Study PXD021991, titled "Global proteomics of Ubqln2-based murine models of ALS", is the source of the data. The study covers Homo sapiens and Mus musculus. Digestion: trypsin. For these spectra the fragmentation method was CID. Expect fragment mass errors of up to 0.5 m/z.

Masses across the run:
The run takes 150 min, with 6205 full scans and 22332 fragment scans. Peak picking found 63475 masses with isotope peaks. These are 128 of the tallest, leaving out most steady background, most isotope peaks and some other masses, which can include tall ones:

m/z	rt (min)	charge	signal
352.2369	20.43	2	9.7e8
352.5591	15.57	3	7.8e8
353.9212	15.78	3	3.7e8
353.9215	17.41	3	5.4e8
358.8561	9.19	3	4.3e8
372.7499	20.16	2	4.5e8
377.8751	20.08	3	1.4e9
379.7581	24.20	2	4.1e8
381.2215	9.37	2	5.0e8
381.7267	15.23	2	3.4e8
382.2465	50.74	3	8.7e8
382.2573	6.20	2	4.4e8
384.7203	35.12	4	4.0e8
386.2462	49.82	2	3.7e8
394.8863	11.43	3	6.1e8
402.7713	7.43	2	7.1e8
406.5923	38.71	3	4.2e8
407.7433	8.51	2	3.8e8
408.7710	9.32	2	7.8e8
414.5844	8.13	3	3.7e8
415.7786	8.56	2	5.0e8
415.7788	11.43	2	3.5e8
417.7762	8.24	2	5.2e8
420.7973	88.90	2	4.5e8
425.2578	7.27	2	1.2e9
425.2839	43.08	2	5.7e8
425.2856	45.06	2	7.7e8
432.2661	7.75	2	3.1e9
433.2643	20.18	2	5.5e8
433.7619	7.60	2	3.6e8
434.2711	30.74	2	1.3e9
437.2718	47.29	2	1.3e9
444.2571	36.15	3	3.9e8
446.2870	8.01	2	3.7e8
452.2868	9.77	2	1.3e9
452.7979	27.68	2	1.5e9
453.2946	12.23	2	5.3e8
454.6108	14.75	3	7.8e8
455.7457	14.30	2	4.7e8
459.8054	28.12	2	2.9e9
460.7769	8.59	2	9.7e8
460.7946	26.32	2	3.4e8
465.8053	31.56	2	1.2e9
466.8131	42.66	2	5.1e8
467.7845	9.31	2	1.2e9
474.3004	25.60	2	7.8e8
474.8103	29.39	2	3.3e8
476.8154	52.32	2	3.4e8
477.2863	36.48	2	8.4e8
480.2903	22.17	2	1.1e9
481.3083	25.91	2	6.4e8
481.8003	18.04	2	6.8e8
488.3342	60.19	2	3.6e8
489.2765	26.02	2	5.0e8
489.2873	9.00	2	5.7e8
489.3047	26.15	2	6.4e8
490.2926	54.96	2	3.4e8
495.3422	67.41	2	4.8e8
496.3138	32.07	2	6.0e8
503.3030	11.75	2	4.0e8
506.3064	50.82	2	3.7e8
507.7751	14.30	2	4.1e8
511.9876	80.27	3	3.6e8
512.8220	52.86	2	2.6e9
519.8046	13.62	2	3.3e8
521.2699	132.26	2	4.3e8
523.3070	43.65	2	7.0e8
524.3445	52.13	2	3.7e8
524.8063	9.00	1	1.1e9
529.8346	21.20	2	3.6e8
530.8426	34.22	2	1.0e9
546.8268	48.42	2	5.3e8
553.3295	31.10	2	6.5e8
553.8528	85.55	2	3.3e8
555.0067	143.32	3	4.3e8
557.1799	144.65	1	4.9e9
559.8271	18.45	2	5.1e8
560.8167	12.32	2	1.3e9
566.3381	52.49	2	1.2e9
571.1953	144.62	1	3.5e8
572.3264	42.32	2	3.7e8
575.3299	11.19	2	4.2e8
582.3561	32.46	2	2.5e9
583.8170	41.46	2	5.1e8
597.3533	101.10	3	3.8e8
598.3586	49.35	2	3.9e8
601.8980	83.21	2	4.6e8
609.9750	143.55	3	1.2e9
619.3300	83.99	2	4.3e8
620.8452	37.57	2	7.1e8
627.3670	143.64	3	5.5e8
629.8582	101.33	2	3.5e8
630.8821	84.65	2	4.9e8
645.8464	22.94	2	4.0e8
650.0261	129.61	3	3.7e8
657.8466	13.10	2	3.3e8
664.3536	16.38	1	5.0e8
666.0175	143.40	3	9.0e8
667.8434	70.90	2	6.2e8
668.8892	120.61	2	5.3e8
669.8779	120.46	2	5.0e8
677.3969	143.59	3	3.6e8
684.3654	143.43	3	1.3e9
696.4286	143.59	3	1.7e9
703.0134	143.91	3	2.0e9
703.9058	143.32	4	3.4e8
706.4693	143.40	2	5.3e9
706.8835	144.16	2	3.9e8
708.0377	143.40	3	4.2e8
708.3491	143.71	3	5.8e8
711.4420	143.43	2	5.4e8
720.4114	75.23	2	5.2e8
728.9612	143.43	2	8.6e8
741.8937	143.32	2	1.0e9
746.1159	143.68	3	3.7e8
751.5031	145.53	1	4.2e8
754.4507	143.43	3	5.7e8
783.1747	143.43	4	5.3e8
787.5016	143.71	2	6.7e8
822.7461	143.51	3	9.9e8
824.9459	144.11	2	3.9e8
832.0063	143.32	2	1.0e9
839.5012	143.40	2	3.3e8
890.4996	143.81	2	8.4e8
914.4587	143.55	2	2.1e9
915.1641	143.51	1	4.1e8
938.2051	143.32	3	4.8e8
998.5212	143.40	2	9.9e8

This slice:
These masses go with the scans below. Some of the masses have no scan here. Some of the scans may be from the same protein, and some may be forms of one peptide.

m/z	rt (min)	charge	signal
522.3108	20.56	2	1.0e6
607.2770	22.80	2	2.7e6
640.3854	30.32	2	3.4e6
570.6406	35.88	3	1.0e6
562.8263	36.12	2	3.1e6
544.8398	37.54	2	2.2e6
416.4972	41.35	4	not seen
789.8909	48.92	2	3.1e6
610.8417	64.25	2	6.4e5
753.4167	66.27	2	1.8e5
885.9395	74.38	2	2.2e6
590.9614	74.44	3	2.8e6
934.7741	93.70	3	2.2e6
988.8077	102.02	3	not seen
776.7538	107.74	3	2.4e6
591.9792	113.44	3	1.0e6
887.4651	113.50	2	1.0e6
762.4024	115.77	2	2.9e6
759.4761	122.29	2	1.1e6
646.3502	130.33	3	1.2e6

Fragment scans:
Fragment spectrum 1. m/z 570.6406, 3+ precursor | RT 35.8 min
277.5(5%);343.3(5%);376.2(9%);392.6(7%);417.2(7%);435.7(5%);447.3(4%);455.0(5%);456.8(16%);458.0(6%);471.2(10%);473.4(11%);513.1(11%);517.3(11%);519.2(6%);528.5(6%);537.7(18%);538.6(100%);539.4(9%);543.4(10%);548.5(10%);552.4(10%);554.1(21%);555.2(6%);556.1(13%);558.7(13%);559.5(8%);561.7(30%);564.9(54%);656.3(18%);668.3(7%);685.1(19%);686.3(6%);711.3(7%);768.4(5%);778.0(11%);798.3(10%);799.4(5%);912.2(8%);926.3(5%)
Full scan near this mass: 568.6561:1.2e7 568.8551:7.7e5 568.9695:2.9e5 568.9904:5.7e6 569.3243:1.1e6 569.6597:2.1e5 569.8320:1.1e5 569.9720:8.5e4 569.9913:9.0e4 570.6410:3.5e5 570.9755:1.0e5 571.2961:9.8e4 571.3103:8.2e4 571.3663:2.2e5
Proposed sequence: (tmt)-LQGQQQLMHQNR
Est. probability: 0.99
Explained peaks: y3 = 417.2, y4 = 554.1, y4++ = 277.5, y5 = 685.1, y6 = 798.3, y7 = 926.3, b2 = 471.2, b4 = 656.3, b7++ = 513.1, b10++ = 711.3, b11++ = 768.4, b6++ or y11+++ = 456.8, precursor-H2O+++ = 564.9, y4 iso1 = 555.2, y5 iso1 = 686.3, y6 iso1 = 799.4

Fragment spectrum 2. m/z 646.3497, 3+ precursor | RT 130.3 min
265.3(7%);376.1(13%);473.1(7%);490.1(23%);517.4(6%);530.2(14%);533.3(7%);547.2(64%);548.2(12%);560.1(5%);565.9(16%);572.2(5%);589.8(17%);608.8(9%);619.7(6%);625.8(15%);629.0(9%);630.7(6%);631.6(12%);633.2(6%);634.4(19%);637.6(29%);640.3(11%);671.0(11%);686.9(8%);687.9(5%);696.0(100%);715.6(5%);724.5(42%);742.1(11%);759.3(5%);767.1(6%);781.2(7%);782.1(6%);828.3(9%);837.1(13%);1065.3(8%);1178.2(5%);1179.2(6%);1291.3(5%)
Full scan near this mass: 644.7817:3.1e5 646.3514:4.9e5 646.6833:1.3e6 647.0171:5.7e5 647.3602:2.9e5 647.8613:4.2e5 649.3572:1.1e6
Proposed sequence: TYSWDNAQVLLVGNK(tmt)
Est. probability: 0.95
Explained peaks: y1 = 376.1, y2 = 490.1, y3 = 547.2, y5 = 759.3, y13++ = 837.1, b6 = 767.1, b9 = 1065.3, b9++ = 533.3, b10 = 1178.2, b10++ = 589.8, b11 = 1291.3, b12++ = 696.0, b13++ = 724.5, b14++ = 781.2, y2-NH3 = 473.1, y3-NH3 = 530.2, b12-H2O++ = 686.9, b11-H2O++ or b11-NH3++ = 637.6, y13-NH3++ or y13-H2O++ = 828.3, precursor-H2O+++ = 640.3, y3 iso1 = 548.2

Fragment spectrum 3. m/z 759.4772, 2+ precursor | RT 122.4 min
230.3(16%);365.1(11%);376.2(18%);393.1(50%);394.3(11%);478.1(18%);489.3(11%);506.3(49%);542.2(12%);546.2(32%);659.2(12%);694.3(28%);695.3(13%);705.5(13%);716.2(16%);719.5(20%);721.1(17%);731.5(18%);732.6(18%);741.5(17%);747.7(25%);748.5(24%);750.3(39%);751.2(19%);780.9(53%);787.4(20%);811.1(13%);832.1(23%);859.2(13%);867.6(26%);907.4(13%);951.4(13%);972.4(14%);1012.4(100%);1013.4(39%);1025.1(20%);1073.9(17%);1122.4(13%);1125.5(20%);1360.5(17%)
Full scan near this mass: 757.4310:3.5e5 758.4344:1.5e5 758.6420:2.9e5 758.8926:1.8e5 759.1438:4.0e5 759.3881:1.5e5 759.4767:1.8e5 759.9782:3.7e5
Proposed sequence: (tmt)-YLPQQIGLK(tmt)
Est. probability: 0.99
Explained peaks: y1 = 376.2, y2 = 489.3, y3 = 546.2, y4 = 659.2, y5 = 787.4, y7 = 1012.4, b1 = 393.1, b2 = 506.3, b6 = 972.4, a1 = 365.1, a2 = 478.1, y8 or b8-NH3 = 1125.5, precursor-H2O++ = 750.3, b1 iso1 = 394.3, y7 iso1 = 1013.4

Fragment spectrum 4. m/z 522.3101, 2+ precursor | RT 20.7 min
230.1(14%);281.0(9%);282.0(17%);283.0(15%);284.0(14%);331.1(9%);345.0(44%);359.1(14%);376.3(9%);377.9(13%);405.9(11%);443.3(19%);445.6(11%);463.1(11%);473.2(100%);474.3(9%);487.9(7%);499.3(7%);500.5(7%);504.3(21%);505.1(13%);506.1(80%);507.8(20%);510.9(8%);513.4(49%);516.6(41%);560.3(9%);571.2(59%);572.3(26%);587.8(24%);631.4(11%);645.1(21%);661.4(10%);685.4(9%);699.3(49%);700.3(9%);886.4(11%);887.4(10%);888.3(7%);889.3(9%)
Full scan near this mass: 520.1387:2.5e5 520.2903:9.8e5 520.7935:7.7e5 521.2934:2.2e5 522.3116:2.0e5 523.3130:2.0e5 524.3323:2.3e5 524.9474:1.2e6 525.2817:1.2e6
Proposed sequence: not identified

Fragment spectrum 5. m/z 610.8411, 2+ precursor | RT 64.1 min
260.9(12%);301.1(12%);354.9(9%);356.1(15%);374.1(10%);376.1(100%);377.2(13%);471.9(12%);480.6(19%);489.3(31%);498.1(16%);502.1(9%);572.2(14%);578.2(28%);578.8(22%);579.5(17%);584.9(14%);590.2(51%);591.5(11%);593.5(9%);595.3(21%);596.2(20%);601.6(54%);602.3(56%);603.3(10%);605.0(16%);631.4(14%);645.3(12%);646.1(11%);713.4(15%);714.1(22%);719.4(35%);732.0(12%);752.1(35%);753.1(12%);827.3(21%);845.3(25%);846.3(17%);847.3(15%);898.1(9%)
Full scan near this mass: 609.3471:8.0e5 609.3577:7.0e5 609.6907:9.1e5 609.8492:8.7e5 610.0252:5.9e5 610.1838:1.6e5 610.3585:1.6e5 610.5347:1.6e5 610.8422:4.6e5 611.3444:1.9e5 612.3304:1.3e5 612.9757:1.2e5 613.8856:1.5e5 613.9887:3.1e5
Proposed sequence: (ac)-M(ox)ALEQTLK(tmt)
Est. probability: 0.45
Also possible: (ac)-M(ox)AIEQTIK(tmt) [0.45]
Mass alone cannot separate the I and L versions.
Explained peaks (first sequence): y1 = 376.1, y2 = 489.3, y3 = 590.2, b2 = 260.9, b3 = 374.1, b7 = 845.3, b3-H2O = 356.1, b6-H2O = 714.1, b7-H2O = 827.3, precursor-H2O++ = 601.6, y1 iso1 = 377.2, b7 iso1 = 846.3

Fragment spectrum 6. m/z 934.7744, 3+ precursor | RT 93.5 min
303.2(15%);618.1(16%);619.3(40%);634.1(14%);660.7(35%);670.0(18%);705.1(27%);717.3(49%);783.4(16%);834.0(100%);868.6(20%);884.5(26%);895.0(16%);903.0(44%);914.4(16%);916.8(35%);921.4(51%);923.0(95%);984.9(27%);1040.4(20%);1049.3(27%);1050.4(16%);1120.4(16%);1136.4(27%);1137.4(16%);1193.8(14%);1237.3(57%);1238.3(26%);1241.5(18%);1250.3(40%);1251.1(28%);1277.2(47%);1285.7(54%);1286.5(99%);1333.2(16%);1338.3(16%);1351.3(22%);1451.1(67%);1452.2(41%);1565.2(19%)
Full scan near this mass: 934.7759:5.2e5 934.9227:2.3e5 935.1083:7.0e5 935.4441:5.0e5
Proposed sequence: (tmt)-EFQTC(cam)DQVTLNTSQSESSDLAGR
Est. probability: 0.99
Explained peaks: y3 = 303.2, y6 = 618.1, y7 = 705.1, y9 = 921.4, y10 = 1049.3, y12++ = 619.3, y13 = 1351.3, b3 = 634.1, b5 = 895.0, b9 = 1338.3, b15++ = 984.9, b19++ = 1193.8, b20++ = 1250.3, b21++ = 1286.5, b7-H2O = 1120.4, b16-H2O++ = 1040.4, b20-H2O++ = 1241.5, b21-H2O++ = 1277.2, y15++ or b11++ = 783.4, y8 or b12++ = 834.0, y11 or b18++ = 1136.4, y12 or b8 = 1237.3, y10 iso1 = 1050.4

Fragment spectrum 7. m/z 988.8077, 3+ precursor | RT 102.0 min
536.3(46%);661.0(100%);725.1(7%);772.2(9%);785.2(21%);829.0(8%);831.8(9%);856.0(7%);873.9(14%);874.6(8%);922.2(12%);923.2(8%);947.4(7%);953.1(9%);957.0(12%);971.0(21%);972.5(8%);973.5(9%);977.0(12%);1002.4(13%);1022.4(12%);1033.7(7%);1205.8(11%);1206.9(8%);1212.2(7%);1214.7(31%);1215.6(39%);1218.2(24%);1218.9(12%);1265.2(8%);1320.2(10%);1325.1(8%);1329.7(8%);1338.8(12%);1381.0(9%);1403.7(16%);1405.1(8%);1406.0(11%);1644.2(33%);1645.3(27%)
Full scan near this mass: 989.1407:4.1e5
Proposed sequence: (tmt)-EYYSTESEPLTN(deam)GGQRPSSDTFLR
Est. probability: 0.70
Explained peaks: y4 = 536.3, y8 = 922.2, y12++ = 661.0, y16++ = 873.9, b4 = 772.2, b6 = 1002.4, b8 = 1218.2, b16++ = 1022.4, b20++ = 1214.7, b22++ = 1338.8, y8 iso1 = 923.2

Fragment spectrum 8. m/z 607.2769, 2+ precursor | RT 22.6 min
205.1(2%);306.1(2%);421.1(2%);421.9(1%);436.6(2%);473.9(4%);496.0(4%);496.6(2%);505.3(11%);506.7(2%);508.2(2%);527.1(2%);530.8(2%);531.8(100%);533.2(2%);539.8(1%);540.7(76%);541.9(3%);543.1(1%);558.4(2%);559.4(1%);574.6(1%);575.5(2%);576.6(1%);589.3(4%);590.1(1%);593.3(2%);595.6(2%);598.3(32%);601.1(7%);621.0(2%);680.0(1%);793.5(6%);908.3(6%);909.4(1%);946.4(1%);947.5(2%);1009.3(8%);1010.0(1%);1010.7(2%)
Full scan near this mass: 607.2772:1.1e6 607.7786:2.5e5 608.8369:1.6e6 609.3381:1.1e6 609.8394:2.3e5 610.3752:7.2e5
Proposed sequence: (tmt)-M(ox)SESLDTAD
Est. probability: 0.85
Explained peaks: y4 = 421.1, y6 = 621.0, b3 = 593.3, b5 = 793.5, b6 = 908.3, b7 = 1009.3, precursor-H2O++ = 598.3, b6 iso1 = 909.4

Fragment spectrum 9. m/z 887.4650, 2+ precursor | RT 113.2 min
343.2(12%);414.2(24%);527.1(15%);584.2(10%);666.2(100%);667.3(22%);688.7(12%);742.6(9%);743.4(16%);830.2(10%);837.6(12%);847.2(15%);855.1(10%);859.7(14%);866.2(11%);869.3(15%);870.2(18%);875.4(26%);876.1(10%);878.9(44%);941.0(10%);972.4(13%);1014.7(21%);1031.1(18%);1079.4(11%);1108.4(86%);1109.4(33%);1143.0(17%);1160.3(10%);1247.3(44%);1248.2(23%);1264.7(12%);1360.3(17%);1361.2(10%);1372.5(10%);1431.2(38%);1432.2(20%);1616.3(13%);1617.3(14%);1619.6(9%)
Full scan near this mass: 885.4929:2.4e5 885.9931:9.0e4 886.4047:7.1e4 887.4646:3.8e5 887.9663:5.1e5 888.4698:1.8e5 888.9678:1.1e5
Proposed sequence: (tmt)-LAISESYDTYINR
Est. probability: 0.99
Explained peaks: y5 = 666.2, y8 = 1031.1, y9 = 1160.3, y10 = 1247.3, y11 = 1360.3, y12 = 1431.2, b1 = 343.2, b2 = 414.2, b3 = 527.1, b5 = 743.4, b6 = 830.2, b8 = 1108.4, b10 = 1372.5, y5 iso1 = 667.3, b8 iso1 = 1109.4, y10 iso1 = 1248.2, y11 iso1 = 1361.2, y12 iso1 = 1432.2

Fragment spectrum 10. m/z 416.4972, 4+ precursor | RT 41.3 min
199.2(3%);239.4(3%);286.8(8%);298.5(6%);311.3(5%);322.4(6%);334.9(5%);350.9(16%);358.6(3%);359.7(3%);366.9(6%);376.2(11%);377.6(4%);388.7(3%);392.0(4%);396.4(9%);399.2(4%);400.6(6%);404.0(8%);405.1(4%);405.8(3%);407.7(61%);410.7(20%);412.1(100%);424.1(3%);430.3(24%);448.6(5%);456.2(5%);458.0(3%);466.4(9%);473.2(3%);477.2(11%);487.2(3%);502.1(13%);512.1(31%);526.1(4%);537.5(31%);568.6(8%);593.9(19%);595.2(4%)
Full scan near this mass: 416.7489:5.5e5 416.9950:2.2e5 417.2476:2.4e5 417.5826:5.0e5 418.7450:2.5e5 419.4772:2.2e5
Proposed sequence: (tmt)-HLDHQAAALTK(tmt)
Est. probability: 0.95
Explained peaks: y1 = 376.2, y2 = 477.2, b3 = 595.2, b7++ = 502.1, b8++ = 537.5, b9++ = 593.9, b9+++ = 396.4, y7++ or b6++ = 466.4, precursor-H2O++++ = 412.1

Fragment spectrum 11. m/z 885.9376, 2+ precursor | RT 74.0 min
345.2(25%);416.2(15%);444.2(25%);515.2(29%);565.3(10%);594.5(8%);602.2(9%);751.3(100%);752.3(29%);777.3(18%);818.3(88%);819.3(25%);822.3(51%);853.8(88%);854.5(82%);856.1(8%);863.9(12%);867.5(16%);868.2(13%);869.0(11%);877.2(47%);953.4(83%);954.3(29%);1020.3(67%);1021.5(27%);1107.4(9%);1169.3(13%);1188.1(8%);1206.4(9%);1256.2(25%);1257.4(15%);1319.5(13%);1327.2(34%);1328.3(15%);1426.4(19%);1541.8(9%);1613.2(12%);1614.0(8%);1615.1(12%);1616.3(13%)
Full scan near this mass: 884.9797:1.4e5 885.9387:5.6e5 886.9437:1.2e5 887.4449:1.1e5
Proposed sequence: (tmt)-DVASTDSDSVLNYR
Est. probability: 0.99
Explained peaks: y4 = 565.3, y6 = 751.3, y8 = 953.4, y10 = 1169.3, y11 = 1256.2, y12 = 1327.2, y13 = 1426.4, b1 = 345.2, b2 = 444.2, b3 = 515.2, b4 = 602.2, b6 = 818.3, b8 = 1020.3, b9 = 1107.4, b10 = 1206.4, b11 = 1319.5, a2 = 416.2, precursor-H2O++ = 877.2, y6 iso1 = 752.3, b6 iso1 = 819.3, y8 iso1 = 954.3, y11 iso1 = 1257.4, y12 iso1 = 1328.3

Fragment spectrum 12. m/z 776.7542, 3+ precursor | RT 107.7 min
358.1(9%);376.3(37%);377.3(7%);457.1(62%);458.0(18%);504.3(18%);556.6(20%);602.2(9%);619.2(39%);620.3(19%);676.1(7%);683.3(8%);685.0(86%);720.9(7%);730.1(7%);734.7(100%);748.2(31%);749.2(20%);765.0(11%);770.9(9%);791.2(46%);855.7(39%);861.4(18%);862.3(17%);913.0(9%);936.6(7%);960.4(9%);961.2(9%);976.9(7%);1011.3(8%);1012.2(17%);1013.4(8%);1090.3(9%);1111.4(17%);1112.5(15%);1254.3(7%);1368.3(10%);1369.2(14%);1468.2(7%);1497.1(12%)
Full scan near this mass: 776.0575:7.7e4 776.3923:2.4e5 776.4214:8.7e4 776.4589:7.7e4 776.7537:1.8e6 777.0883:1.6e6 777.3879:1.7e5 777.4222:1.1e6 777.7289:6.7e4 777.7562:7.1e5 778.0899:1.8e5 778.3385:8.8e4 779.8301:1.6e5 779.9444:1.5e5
Proposed sequence: (tmt)-QVPEGGSQVQEVLEDQK(tmt)
Est. probability: 0.99
Explained peaks: y1 = 376.3, y2 = 504.3, y3 = 619.2, y4 = 748.2, y5 = 861.4, y6 = 960.4, y15++ = 936.6, b1 = 358.1, b2 = 457.1, b4 = 683.3, b8 = 1012.2, b9 = 1111.4, b9++ = 556.6, b11++ = 685.0, b12++ = 734.7, b13++ = 791.2, b14++ = 855.7, b15++ = 913.0, y3-NH3 = 602.2, y4-H2O = 730.1, precursor-H2O+++ = 770.9, y1 iso1 = 377.3, b2 iso1 = 458.0, b8 iso1 = 1013.4, b9 iso1 = 1112.5

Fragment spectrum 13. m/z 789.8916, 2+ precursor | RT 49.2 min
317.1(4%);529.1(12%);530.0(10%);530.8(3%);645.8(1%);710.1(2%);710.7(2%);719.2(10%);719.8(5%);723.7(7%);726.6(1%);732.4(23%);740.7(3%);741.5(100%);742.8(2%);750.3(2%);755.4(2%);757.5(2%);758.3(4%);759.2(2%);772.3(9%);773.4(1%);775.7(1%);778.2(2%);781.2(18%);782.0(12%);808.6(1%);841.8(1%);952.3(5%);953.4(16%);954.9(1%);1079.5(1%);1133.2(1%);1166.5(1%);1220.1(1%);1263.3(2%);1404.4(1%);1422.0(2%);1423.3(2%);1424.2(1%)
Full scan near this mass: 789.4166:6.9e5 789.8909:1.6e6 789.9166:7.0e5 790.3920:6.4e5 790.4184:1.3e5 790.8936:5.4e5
Proposed sequence: (tmt)-SPDPDPNLSHDR
Est. probability: 0.65
Explained peaks: y8 = 953.4, b1 = 317.1, b3 = 529.1, b7 = 952.3, y6 or b5 = 741.5, precursor-H2O++ = 781.2

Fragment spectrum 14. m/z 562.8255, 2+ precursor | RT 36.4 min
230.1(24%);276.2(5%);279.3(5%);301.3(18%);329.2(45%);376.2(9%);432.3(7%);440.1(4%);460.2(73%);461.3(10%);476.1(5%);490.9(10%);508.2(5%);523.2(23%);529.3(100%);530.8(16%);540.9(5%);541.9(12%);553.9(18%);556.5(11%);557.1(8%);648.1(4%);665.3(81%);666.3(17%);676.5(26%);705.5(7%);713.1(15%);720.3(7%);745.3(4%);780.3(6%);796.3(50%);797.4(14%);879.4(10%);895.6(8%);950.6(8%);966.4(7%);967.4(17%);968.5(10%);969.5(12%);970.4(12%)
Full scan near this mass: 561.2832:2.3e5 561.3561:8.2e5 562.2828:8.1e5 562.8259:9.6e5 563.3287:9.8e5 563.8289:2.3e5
Proposed sequence: (tmt)-VMPPPQAR
Est. probability: 0.95
Explained peaks: y6 = 665.3, y7 = 796.3, b1 = 329.2, b2 = 460.2, b3 = 557.1, b6 = 879.4, b7 = 950.6, a1 = 301.3, a2 = 432.3, a3 = 529.3, precursor-H2O++ = 553.9, b2 iso1 = 461.3, y6 iso1 = 666.3, y7 iso1 = 797.4

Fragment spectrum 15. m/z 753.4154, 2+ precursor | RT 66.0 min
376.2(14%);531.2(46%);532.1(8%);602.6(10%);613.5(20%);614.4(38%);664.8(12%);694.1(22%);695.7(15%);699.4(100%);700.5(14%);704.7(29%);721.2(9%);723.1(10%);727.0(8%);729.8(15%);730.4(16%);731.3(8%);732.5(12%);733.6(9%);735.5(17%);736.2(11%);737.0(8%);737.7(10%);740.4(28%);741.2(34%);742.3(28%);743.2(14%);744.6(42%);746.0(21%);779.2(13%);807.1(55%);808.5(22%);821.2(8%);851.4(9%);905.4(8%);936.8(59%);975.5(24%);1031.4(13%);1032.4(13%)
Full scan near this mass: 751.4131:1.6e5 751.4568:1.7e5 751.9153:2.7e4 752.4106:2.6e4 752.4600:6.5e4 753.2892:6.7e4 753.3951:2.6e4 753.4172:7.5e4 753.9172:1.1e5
Proposed sequence: (tmt)-EGDYIPPEK(tmt)
Est. probability: 0.98
Explained peaks: y1 = 376.2, y4 = 699.4, y6 = 975.5, b3 = 531.2, b4 = 694.1, precursor-H2O++ = 744.6, b3 iso1 = 532.1, y4 iso1 = 700.5

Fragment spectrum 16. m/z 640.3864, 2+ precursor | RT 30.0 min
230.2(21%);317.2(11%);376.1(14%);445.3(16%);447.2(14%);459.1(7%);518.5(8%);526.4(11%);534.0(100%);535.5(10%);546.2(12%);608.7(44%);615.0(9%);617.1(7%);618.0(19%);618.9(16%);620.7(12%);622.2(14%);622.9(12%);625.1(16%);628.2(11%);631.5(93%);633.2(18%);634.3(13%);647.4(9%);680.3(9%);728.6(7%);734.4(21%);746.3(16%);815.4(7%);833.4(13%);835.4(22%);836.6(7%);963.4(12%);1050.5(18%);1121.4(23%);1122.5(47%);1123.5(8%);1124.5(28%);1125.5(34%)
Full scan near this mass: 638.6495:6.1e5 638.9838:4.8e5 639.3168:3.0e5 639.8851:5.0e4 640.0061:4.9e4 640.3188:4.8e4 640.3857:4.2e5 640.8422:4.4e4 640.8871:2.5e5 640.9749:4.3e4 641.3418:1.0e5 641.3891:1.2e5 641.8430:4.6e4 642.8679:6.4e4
Proposed sequence: (tmt)-SQTSLSAK(tmt)
Est. probability: 0.99
Explained peaks: y1 = 376.1, y2 = 447.2, y4 = 647.4, y5 = 734.4, y6 = 835.4, y7 = 963.4, b1 = 317.2, b2 = 445.3, b3 = 546.2, b4 = 633.2, b5 = 746.3, b6 = 833.4, b6-H2O = 815.4, precursor-H2O++ = 631.5, y6 iso1 = 836.6

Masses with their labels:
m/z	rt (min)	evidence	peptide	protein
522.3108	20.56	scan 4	not assigned	-
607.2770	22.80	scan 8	(tmt)-M(ox)SESLDTAD	Rab3a
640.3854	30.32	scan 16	(tmt)-SQTSLSAK(tmt)	Bltp3b
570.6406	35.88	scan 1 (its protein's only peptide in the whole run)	(tmt)-LQGQQQLMHQNR	Ncoa1 (rests on one peptide)
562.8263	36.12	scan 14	(tmt)-VMPPPQAR	Ndufv3
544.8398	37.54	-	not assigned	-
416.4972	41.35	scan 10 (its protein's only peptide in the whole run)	(tmt)-HLDHQAAALTK(tmt)	Cx3cl1 (rests on one peptide)
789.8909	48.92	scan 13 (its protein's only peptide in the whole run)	(tmt)-SPDPDPNLSHDR (uncertain)	SYNPO2, if the peptide is right (rests on one peptide)
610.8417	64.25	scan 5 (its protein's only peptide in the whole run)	(ac)-M(ox)ALEQTLK(tmt) (I or L uncertain)	Dnajc24 (or a close relative) (rests on one peptide)
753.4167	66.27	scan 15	(tmt)-EGDYIPPEK(tmt)	Pes1
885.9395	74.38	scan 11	(tmt)-DVASTDSDSVLNYR	Bltp3b
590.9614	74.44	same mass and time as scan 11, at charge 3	(tmt)-DVASTDSDSVLNYR	Bltp3b
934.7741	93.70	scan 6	(tmt)-EFQTC(cam)DQVTLNTSQSESSDLAGR	Bltp3b
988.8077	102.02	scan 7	(tmt)-EYYSTESEPLTN(deam)GGQRPSSDTFLR (uncertain)	Bltp3b, if the peptide is right
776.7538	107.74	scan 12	(tmt)-QVPEGGSQVQEVLEDQK(tmt)	Ndufv3
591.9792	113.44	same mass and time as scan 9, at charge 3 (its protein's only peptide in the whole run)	(tmt)-LAISESYDTYINR	Ubash3b (rests on one peptide)
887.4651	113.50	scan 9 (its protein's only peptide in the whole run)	(tmt)-LAISESYDTYINR	Ubash3b (rests on one peptide)
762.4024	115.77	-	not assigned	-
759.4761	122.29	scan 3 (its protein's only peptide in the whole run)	(tmt)-YLPQQIGLK(tmt)	Epha5 (rests on one peptide)
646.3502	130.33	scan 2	TYSWDNAQVLLVGNK(tmt)	Rab3a (or a close relative)

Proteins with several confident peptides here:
- Scans 2 and 8: 2 peptides of Ras-related protein Rab-3A (Rab3a, P63011). These scans cover residues 122-136 and 187-195 of its 220 residues. 1 of the peptides could also come from a close relative.
- Scans 6, 11 and 16: 3 peptides of Bridge-like lipid transfer protein family member 3B (Bltp3b, A2RSJ4). These scans cover residues 740-762, 1000-1013 and 1077-1084 of its 1457 residues. Scan 7 may belong here too.
- Scans 12 and 14: 2 peptides of NADH dehydrogenase (Ubiquinone) flavoprotein 3 (Ndufv3, Q91WP8). These scans cover residues 128-135 and 356-372 of its 469 residues.